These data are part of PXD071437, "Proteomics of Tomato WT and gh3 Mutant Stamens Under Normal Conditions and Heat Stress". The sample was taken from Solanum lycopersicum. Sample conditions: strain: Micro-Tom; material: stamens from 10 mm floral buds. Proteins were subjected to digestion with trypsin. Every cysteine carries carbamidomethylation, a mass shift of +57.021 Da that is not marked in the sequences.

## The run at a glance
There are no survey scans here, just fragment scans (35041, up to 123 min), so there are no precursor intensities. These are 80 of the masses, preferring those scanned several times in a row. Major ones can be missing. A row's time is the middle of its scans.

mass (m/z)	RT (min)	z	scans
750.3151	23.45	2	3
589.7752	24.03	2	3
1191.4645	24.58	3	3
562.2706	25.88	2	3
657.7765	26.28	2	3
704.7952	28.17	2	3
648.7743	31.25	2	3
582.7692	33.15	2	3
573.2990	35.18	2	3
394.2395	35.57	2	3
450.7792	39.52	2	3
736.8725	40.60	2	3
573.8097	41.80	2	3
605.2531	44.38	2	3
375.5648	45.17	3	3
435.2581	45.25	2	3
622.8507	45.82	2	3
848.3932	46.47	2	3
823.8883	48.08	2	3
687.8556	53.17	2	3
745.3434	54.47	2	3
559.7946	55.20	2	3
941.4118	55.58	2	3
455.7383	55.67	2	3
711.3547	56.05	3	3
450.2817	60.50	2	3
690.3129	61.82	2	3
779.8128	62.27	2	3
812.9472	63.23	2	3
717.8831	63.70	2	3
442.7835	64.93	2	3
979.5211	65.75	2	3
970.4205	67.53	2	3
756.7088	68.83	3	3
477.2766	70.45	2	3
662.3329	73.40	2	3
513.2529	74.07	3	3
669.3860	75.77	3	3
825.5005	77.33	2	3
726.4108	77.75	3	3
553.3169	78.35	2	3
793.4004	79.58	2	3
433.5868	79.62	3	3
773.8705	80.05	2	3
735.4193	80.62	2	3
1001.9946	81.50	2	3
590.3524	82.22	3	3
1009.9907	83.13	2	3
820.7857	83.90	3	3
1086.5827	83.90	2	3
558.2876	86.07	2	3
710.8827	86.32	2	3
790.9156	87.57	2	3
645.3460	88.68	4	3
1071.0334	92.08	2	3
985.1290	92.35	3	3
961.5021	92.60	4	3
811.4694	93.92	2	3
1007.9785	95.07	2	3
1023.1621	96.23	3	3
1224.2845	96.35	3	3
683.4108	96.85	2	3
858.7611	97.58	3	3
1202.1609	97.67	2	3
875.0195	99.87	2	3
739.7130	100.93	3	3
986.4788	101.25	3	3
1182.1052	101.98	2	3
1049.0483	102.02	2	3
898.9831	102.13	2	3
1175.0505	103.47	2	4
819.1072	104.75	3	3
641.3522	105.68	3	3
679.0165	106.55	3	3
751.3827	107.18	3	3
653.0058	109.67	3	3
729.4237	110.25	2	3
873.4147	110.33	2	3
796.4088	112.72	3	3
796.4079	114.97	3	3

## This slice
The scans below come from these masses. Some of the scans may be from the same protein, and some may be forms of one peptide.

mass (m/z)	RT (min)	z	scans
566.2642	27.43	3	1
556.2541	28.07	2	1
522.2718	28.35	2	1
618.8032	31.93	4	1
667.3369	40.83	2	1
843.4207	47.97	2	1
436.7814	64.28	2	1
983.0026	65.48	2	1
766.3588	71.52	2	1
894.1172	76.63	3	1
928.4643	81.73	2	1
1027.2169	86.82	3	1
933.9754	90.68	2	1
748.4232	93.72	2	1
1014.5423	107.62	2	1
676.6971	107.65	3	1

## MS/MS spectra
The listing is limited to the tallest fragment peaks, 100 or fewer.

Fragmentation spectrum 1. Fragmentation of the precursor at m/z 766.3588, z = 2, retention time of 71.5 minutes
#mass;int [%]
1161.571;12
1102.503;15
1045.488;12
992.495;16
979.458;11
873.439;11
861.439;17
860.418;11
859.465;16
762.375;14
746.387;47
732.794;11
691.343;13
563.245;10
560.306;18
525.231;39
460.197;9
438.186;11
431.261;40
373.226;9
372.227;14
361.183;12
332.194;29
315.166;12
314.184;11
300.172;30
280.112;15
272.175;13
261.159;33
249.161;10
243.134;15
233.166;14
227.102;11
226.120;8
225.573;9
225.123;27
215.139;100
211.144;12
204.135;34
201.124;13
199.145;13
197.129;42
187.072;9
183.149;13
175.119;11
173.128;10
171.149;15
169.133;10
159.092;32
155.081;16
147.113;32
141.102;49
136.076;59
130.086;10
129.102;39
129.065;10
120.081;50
Fragment ions: nothing assigned
Putative peptide: unidentified

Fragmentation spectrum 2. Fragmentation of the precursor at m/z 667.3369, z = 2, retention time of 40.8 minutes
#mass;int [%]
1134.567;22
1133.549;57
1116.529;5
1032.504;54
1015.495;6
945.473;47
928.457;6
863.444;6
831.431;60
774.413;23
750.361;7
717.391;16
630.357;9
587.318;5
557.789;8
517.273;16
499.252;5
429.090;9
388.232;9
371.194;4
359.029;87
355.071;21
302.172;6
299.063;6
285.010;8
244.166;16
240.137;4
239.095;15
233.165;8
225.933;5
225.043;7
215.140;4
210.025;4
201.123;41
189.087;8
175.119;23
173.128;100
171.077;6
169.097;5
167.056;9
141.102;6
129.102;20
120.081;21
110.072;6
Fragment ions:
| m/z | ion |
|---|---|
| 175.119 | y1 |
| 388.232 | y3 |
| 517.273 | y4 |
| 630.357 | y5 |
| 717.391 | y6 |
| 774.413 | y7 |
| 831.431 | y8 |
| 945.473 | y9 |
| 1032.504 | y10 |
| 1133.549 | y11 |
| 201.123 | b2 |
| 302.172 | b3 |
| 928.457 | y9-NH3 |
| 1116.529 | y11-NH3 |
| 371.194 | b4-H2O |
| 173.128 | a2 |
| 171.077 | TS-H2O internal |
| 189.087 | TS internal |
| 215.140 | IT internal |
Putative peptide: SITSNGGSLENVR, 0.99
From: Tudor domain-containing protein (LOC101268581, A0A3Q7HSC9)

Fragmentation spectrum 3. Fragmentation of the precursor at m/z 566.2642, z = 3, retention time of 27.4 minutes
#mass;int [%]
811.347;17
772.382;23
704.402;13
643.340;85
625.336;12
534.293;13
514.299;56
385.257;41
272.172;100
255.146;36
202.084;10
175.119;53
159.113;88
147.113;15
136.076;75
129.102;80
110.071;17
Fragment ions:
| m/z | ion |
|---|---|
| 175.119 | y1 |
| 272.172 | y2 |
| 385.257 | y3 |
| 514.299 | y4 |
| 643.340 | y5 |
| 772.382 | y6 |
| 255.146 | y2-NH3 |
| 625.336 | y5-H2O |
| 159.113 | a2 |
| 110.071 | imm(H) |
Putative peptide: SVKHDEDNEEEIPR, 0.99
From: Tudor domain-containing protein (LOC101268581, A0A3Q7HSC9)

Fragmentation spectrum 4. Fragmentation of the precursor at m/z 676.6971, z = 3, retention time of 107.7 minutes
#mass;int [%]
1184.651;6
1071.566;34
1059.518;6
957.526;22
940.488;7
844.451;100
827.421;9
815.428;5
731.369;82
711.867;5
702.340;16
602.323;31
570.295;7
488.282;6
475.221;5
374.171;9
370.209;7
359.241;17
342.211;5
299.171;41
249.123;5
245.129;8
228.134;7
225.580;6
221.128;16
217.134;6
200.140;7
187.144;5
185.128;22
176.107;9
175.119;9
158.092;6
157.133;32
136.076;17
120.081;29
Fragment ions:
| m/z | ion |
|---|---|
| 175.119 | y1 |
| 359.241 | y3 |
| 488.282 | y4 |
| 602.323 | y5 |
| 731.369 | y6 |
| 844.451 | y7 |
| 957.526 | y8 |
| 185.128 | b2 |
| 299.171 | b3 |
| 370.209 | b4 |
| 158.092 | y1-NH3 |
| 342.211 | y3-NH3 |
| 827.421 | y7-NH3 |
| 940.488 | b9-NH3 |
| 157.133 | a2 |
| 200.140 | LN-CO internal |
| 217.134 | PF-CO internal |
| 228.134 | LN internal |
| 245.129 | PF internal |
| 374.171 | PFE internal |
| 475.221 | PFET internal |
| 702.340 | PFETLN internal |
| 120.081 | imm(F) |
Putative peptide: ALNAPFETLNILENEALR, 0.99
From: Glutaredoxin domain-containing protein (A0A3Q7F828)

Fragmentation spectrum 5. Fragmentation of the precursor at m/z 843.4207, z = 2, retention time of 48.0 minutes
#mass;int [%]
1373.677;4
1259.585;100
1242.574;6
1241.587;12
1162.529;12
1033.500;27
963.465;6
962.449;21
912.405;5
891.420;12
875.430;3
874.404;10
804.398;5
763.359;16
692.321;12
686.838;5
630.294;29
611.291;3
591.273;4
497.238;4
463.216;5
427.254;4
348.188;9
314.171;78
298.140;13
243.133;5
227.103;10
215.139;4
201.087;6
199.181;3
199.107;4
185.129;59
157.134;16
Fragment ions:
| m/z | ion |
|---|---|
| 348.188 | y4 |
| 463.216 | y5 |
| 591.273 | y6 |
| 692.321 | y7 |
| 763.359 | y8 |
| 891.420 | y9 |
| 962.449 | y10 |
| 1033.500 | y11 |
| 1162.529 | y12 |
| 1259.585 | y13 |
| 630.294 | y13 2+ |
| 686.838 | y14 2+ |
| 185.129 | b2 |
| 314.171 | b3 |
| 427.254 | b4 |
| 1241.587 | y13-H2O |
| 157.134 | a2 |
| 199.107 | PE-CO internal |
| 201.087 | AE internal |
| 215.139 | EL-CO internal |
| 227.103 | PE internal |
| 243.133 | EL internal |
| 298.140 | PEA internal |
| 497.238 | PEAAQ internal |
Putative peptide: LAELPEAAQATQDGGSK, 0.99
From: Tudor domain-containing protein (LOC101268581, A0A3Q7HSC9)

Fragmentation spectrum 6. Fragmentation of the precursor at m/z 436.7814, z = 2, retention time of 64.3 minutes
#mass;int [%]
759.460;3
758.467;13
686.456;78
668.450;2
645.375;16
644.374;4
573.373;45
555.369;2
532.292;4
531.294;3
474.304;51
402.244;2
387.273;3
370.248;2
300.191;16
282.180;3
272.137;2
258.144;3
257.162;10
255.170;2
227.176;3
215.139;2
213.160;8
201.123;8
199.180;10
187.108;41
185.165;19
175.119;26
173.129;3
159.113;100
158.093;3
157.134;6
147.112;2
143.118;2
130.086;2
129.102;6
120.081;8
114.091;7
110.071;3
Fragment ions:
| m/z | ion |
|---|---|
| 147.112 | y1 |
| 573.373 | y5 |
| 213.160 | b2 |
| 300.191 | b3 |
| 129.102 | y1-H2O |
| 130.086 | y1-NH3 |
| 282.180 | b3-H2O |
| 185.165 | a2 |
Putative peptide: LVSQLGKK, 0.50 / ILSRINR via the M+1 peak, 0.15 / anything else, 0.35
More than one peptide fits the precursor and some of the fragments.
From: RNA helicase (LOC101260947, A0A3Q7H0K5), if the peptide is right

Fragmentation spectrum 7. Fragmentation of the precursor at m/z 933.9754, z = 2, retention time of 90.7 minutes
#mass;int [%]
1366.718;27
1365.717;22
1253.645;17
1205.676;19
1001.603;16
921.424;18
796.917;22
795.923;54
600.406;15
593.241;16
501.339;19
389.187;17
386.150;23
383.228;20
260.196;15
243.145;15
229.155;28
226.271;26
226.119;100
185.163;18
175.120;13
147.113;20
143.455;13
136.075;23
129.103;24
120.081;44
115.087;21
Fragment ions:
| m/z | ion |
|---|---|
| 147.113 | y1 |
| 260.196 | y2 |
| 501.339 | y4 |
| 600.406 | y5 |
| 1001.603 | y9 |
| 1205.676 | y11 |
| 1365.717 | y12 |
| 795.923 | y14 2+ |
| 129.103 | y1-H2O |
| 386.150 | PQC internal |
| 120.081 | imm(F) |
| 1366.718 | y12 iso1 |
Putative peptide: EFPQCGFSNTVVQILK, 0.99
From: Glutaredoxin domain-containing protein (A0A3Q7F828)

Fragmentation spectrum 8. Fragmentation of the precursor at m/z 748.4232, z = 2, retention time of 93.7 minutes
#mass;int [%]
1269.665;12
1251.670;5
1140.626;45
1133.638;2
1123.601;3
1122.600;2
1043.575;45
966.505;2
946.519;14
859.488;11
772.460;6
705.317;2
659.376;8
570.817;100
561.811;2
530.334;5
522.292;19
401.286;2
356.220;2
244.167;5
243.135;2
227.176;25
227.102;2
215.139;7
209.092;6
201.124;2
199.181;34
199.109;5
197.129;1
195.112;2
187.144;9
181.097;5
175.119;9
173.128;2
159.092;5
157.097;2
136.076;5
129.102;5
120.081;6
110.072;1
Fragment ions:
| m/z | ion |
|---|---|
| 175.119 | y1 |
| 401.286 | y3 |
| 530.334 | y4 |
| 659.376 | y5 |
| 772.460 | y6 |
| 859.488 | y7 |
| 946.519 | y8 |
| 1043.575 | y9 |
| 522.292 | y9 2+ |
| 1140.626 | y10 |
| 570.817 | y10 2+ |
| 1269.665 | y11 |
| 227.176 | b2 |
| 356.220 | b3 |
| 966.505 | b9 |
| 1122.600 | y10-H2O |
| 1123.601 | y10-NH3 |
| 561.811 | y10-H2O 2+ |
| 1251.670 | y11-H2O |
| 199.181 | a2 |
| 173.128 | SL-CO internal |
| 195.112 | PP internal |
| 199.109 | EP-CO internal |
| 201.124 | SL internal |
| 209.092 | EP-H2O internal |
| 215.139 | IE-CO internal |
| 227.102 | EP internal |
| 243.135 | IE internal |
Putative peptide: LIEPPSSLEELLR, 0.99
From: Tudor domain-containing protein (LOC101268581, A0A3Q7HSC9)

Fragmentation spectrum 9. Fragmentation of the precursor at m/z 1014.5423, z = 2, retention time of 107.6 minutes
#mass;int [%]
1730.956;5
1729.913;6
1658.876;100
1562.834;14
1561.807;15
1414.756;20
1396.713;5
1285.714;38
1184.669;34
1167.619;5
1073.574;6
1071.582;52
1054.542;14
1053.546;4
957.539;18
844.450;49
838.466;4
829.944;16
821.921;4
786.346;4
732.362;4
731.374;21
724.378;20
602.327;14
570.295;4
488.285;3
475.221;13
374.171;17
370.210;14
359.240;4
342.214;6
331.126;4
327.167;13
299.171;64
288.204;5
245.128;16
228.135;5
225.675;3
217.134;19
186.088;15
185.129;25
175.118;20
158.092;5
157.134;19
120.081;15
The same neutral mass as scan 4, at another charge and at about the same time. The peaks in common include scan 4's b4, y1, y3, y4, y5, y6, y7 and y8.
Fragment ions:
| m/z | ion |
|---|---|
| 175.118 | y1 |
| 288.204 | y2 |
| 359.240 | y3 |
| 488.285 | y4 |
| 602.327 | y5 |
| 731.374 | y6 |
| 844.450 | y7 |
| 957.539 | y8 |
| 1071.582 | y9 |
| 1184.669 | y10 |
| 1285.714 | y11 |
| 1414.756 | y12 |
| 1658.876 | y14 |
| 829.944 | y14 2+ |
| 1729.913 | y15 |
| 185.129 | b2 |
| 299.171 | b3 |
| 370.210 | b4 |
| 158.092 | y1-NH3 |
| 342.214 | y3-NH3 |
| 1053.546 | b10-H2O |
| 157.134 | a2 |
| 186.088 | NA internal |
| 217.134 | PF-CO internal |
| 228.135 | LN internal |
| 245.128 | PF internal |
| 374.171 | PFE internal |
| 475.221 | PFET internal |
| 120.081 | imm(F) |
Putative peptide: ALNAPFETLNILENEALR, 0.99
From: Glutaredoxin domain-containing protein (A0A3Q7F828)

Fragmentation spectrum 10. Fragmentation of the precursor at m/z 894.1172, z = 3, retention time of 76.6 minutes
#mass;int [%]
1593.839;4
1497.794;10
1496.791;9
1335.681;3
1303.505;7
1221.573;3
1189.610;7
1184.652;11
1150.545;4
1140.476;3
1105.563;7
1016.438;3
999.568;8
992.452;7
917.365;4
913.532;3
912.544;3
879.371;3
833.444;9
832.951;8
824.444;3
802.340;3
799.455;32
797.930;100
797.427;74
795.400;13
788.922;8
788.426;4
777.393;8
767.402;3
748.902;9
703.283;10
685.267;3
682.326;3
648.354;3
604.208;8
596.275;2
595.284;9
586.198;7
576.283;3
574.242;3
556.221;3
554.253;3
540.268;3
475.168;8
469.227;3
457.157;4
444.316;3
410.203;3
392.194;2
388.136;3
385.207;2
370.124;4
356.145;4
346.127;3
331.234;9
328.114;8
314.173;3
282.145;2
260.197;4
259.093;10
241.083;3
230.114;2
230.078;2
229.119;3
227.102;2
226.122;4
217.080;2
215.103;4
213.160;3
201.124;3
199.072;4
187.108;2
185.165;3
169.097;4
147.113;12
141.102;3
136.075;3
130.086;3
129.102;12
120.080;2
Fragment ions:
| m/z | ion |
|---|---|
| 147.113 | y1 |
| 260.197 | y2 |
| 331.234 | y3 |
| 444.316 | y4 |
| 799.455 | y7 |
| 912.544 | y8 |
| 999.568 | y9 |
| 1184.652 | y11 |
| 1496.791 | y14 |
| 748.902 | y14 2+ |
| 1593.839 | y15 |
| 797.427 | y15 2+ |
| 832.951 | y16 2+ |
| 217.080 | b2 |
| 346.127 | b3 |
| 475.168 | b4 |
| 604.208 | b5 |
| 703.283 | b6 |
| 802.340 | b7 |
| 917.365 | b8 |
| 1016.438 | b9 |
| 129.102 | y1-H2O |
| 130.086 | y1-NH3 |
| 648.354 | y12-NH3 2+ |
| 788.426 | y15-H2O 2+ |
| 788.922 | y15-NH3 2+ |
| 824.444 | y16-NH3 2+ |
| 199.072 | b2-H2O |
| 328.114 | b3-H2O |
| 457.157 | b4-H2O |
| 586.198 | b5-H2O |
| 685.267 | b6-H2O |
| 141.102 | AP-CO internal |
| 169.097 | AP internal |
| 187.108 | VD-CO internal |
| 201.124 | SL internal |
| 215.103 | VD internal |
| 227.102 | PE internal |
| 229.119 | EV internal |
| 241.083 | EE-H2O internal |
| 259.093 | EE internal |
| 282.145 | PPS internal |
| 314.173 | VVD internal |
| 356.145 | PEE internal |
| 370.124 | EEE-H2O internal |
| 385.207 | VDVA internal |
| 388.136 | EEE internal |
| 410.203 | PPSQ internal |
| 469.227 | LPEE internal |
| 540.268 | PEEIA internal |
| 595.284 | PPSQGQ internal |
| 797.930 | y15 2+ iso1 |
| 1497.794 | y14 iso1 |
Putative peptide: ESEEEVVDVAPPSQGQSLPEEIALK, 0.90
From: Tudor domain-containing protein (LOC101268581, A0A3Q7HSC9)

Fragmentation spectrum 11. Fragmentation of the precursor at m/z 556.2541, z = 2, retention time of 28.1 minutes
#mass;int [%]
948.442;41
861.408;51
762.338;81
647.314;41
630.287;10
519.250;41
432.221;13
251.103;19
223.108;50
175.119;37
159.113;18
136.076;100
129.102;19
Fragment ions:
| m/z | ion |
|---|---|
| 175.119 | y1 |
| 432.221 | y4 |
| 519.250 | y5 |
| 647.314 | y6 |
| 762.338 | y7 |
| 861.408 | y8 |
| 948.442 | y9 |
| 251.103 | b2 |
| 630.287 | y6-NH3 |
| 223.108 | a2 |
| 136.076 | imm(Y) |
Putative peptide: YSVDQSAADR, 0.99
From: Complex 1 LYR protein domain-containing protein (LOC101248724, A0A3Q7ETJ4)

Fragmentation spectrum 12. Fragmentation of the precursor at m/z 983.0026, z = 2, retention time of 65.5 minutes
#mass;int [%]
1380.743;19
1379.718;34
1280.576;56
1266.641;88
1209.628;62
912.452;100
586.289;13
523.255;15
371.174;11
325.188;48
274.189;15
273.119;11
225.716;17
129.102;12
Fragment ions:
| m/z | ion |
|---|---|
| 274.189 | y2 |
| 912.452 | y9 |
| 1209.628 | y12 |
| 1266.641 | y13 |
| 1379.718 | y14 |
| 273.119 | b3 |
| 586.289 | b6 |
Putative peptide: TGNELALGPSIPGNGPTDVR, 0.90
From: Uncharacterized protein (A0A3Q7EKX1)

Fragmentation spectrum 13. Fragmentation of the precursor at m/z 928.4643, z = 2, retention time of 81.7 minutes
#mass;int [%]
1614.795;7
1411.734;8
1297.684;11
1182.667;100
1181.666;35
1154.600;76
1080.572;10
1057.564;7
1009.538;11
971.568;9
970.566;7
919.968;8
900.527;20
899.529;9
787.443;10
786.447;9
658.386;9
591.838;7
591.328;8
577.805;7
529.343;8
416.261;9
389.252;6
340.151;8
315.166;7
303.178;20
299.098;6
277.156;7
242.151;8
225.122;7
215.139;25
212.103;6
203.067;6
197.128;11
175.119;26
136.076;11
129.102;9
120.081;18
Fragment ions:
| m/z | ion |
|---|---|
| 175.119 | y1 |
| 303.178 | y2 |
| 416.261 | y3 |
| 529.343 | y4 |
| 658.386 | y5 |
| 786.447 | y6 |
| 899.529 | y7 |
| 970.566 | y8 |
| 1181.666 | y10 |
| 591.328 | y10 2+ |
| 225.122 | b2-H2O |
| 340.151 | b3-H2O |
| 215.139 | a2 |
| 787.443 | y6 iso1 |
| 900.527 | y7 iso1 |
| 971.568 | y8 iso1 |
| 1182.667 | y10 iso1 |
Putative peptide: EIDSNDPNALQELLQR via the M+1 peak, 0.98
From: Complex 1 LYR protein domain-containing protein (LOC101248724, A0A3Q7ETJ4)

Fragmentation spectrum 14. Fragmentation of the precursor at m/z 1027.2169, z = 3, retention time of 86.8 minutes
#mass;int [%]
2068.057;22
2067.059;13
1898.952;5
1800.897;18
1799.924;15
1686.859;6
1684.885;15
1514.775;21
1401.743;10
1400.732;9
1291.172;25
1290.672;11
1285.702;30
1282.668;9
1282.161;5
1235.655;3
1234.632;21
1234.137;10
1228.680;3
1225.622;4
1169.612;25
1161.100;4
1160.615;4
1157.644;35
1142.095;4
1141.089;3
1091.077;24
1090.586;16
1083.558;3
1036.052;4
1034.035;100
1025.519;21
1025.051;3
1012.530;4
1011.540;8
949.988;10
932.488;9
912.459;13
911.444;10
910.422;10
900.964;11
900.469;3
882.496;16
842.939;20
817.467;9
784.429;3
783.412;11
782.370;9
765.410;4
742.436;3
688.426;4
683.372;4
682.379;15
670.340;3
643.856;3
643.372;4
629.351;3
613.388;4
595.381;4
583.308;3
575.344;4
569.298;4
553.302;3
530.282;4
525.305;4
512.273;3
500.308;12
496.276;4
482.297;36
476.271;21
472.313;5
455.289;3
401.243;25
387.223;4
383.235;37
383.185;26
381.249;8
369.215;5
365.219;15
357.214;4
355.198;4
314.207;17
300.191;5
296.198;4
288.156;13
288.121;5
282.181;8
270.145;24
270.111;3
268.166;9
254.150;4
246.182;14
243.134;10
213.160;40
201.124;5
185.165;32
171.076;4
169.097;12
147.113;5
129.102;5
Fragment ions:
| m/z | ion |
|---|---|
| 147.113 | y1 |
| 246.182 | y2 |
| 476.271 | y4 |
| 575.344 | y5 |
| 688.426 | y6 |
| 817.467 | y7 |
| 932.488 | y8 |
| 1157.644 | y10 |
| 1228.680 | y11 |
| 1285.702 | y12 |
| 1400.732 | y13 |
| 1514.775 | y14 |
| 1684.885 | y16 |
| 842.939 | y16 2+ |
| 1799.924 | y17 |
| 900.469 | y17 2+ |
| 1898.952 | y18 |
| 949.988 | y18 2+ |
| 2067.059 | y20 |
| 1034.035 | y20 2+ |
| 1090.586 | y21 2+ |
| 1141.089 | y22 2+ |
| 1169.612 | y23 2+ |
| 1234.137 | y24 2+ |
| 1290.672 | y25 2+ |
| 213.160 | b2 |
| 314.207 | b3 |
| 401.243 | b4 |
| 500.308 | b5 |
| 613.388 | b6 |
| 742.436 | b7 |
| 129.102 | y1-H2O |
| 357.214 | y3-H2O |
| 1025.519 | y20-NH3 2+ |
| 1160.615 | y23-H2O 2+ |
| 1161.100 | y23-NH3 2+ |
| 1225.622 | y24-NH3 2+ |
| 1282.161 | y25-NH3 2+ |
| 296.198 | b3-H2O |
| 383.235 | b4-H2O |
| 482.297 | b5-H2O |
| 595.381 | b6-H2O |
| 882.496 | b9-H2O |
| 185.165 | a2 |
| 472.313 | a5 |
| 169.097 | PA internal |
| 201.124 | VT internal |
| 243.134 | LE internal |
| 268.166 | PAV internal |
| 270.111 | EGT-H2O internal |
| 270.145 | VTS-H2O internal |
| 282.181 | LPA internal |
| 288.121 | EGT internal |
| 288.156 | VTS internal |
| 300.191 | SVL internal |
| 369.215 | GTLP internal |
| 381.249 | LPAV internal |
| 387.223 | VTSV internal |
| 553.302 | PAVDGI internal |
| 583.308 | PKDEL internal |
| 682.379 | PKDELV internal |
| 1234.632 | y24 2+ iso1 |
| 1282.668 | y25-NH3 2+ iso1 |
| 1291.172 | y25 2+ iso1 |
| 1401.743 | y13 iso1 |
| 2068.057 | y20 iso1 |
Putative peptide: IVTSVLEGTLPAVDGINDGAPKDELVTEVK, 0.99
From: Tudor domain-containing protein (LOC101268581, A0A3Q7HSC9)

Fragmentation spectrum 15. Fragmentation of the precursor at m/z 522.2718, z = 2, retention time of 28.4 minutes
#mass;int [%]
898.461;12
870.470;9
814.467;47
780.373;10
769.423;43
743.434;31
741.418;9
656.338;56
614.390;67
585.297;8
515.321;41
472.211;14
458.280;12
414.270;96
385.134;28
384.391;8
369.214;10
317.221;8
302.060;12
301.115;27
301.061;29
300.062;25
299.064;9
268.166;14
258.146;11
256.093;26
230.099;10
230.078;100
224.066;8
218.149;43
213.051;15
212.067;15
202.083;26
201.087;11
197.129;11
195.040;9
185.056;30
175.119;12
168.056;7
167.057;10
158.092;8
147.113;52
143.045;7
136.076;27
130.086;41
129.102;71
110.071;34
Fragment ions:
| m/z | ion |
|---|---|
| 147.113 | y1 |
| 218.149 | y2 |
| 317.221 | y3 |
| 414.270 | y4 |
| 515.321 | y5 |
| 614.390 | y6 |
| 743.434 | y7 |
| 814.467 | y8 |
| 230.078 | b2 |
| 301.115 | b3 |
| 129.102 | y1-H2O |
| 130.086 | y1-NH3 |
| 212.067 | b2-H2O |
| 213.051 | b2-NH3 |
| 202.083 | a2 |
| 197.129 | PV internal |
| 201.087 | AE internal |
| 268.166 | PVA internal |
| 369.214 | TPVA internal |
Putative peptide: DNAEVTPVAK, 0.99
From: Tudor domain-containing protein (LOC101268581, A0A3Q7HSC9)

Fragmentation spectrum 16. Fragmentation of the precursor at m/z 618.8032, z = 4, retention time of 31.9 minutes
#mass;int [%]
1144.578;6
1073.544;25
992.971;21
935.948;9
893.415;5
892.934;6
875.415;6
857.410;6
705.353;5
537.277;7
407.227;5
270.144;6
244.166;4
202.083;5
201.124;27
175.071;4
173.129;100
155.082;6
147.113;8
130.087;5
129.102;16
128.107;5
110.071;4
Fragment ions:
| m/z | ion |
|---|---|
| 147.113 | y1 |
| 1073.544 | y10 |
| 537.277 | y10 2+ |
| 1144.578 | y11 |
| 705.353 | y13 2+ |
| 935.948 | y18 2+ |
| 992.971 | y19 2+ |
| 201.124 | b2 |
| 129.102 | y1-H2O |
| 130.087 | y1-NH3 |
| 270.144 | b3-H2O |
| 173.129 | a2 |
| 175.071 | SS internal |
| 202.083 | NS internal |
| 110.071 | imm(H) |
Putative peptide: TVSSINSAESSHQAPEGSGKEIEK, 0.90
From: Tudor domain-containing protein (LOC101268581, A0A3Q7HSC9)

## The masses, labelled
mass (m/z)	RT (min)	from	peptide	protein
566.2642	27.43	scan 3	SVKHDEDNEEEIPR	Tudor domain-containing protein (A0A3Q7HSC9)
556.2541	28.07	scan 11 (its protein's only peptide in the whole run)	YSVDQSAADR	Complex 1 LYR protein domain-containing protein (A0A3Q7ETJ4) (rests on one peptide)
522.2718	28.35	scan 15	DNAEVTPVAK	Tudor domain-containing protein (A0A3Q7HSC9)
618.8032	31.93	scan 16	TVSSINSAESSHQAPEGSGKEIEK	Tudor domain-containing protein (A0A3Q7HSC9)
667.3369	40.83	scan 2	SITSNGGSLENVR	Tudor domain-containing protein (A0A3Q7HSC9)
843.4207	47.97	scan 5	LAELPEAAQATQDGGSK	Tudor domain-containing protein (A0A3Q7HSC9)
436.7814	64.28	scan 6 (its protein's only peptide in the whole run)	LVSQLGKK (uncertain)	RNA helicase (A0A3Q7H0K5), if the peptide is right (rests on one peptide)
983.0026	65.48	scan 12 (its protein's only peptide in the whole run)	TGNELALGPSIPGNGPTDVR	Uncharacterized protein (A0A3Q7EKX1) (rests on one peptide)
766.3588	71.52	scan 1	unlabelled	-
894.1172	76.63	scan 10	ESEEEVVDVAPPSQGQSLPEEIALK	Tudor domain-containing protein (A0A3Q7HSC9)
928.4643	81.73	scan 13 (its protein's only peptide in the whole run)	EIDSNDPNALQELLQR via the M+1 peak	Complex 1 LYR protein domain-containing protein (A0A3Q7ETJ4) (rests on one peptide)
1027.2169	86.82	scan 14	IVTSVLEGTLPAVDGINDGAPKDELVTEVK	Tudor domain-containing protein (A0A3Q7HSC9)
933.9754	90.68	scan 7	EFPQCGFSNTVVQILK	Glutaredoxin domain-containing protein (A0A3Q7F828)
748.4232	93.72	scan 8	LIEPPSSLEELLR	Tudor domain-containing protein (A0A3Q7HSC9)
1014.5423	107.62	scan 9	ALNAPFETLNILENEALR	Glutaredoxin domain-containing protein (A0A3Q7F828)
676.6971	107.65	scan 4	ALNAPFETLNILENEALR	Glutaredoxin domain-containing protein (A0A3Q7F828)

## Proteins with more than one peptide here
- Scans 2, 3, 5, 8, 10, 14, 15 and 16: 8 peptides of Tudor domain-containing protein (LOC101268581, A0A3Q7HSC9). These scans cover residues 19-31, 203-212, 247-293, 328-340, 402-425, 467-491 and 597-610 of its 940 residues.
- Scans 4, 7 and 9: 2 peptides of Glutaredoxin domain-containing protein (A0A3Q7F828). These scans cover residues 96-129 of its 163 residues.
- Scans 11 and 13: 2 peptides of Complex 1 LYR protein domain-containing protein (LOC101248724, A0A3Q7ETJ4). These scans cover residues 44-59 and 71-80 of its 87 residues.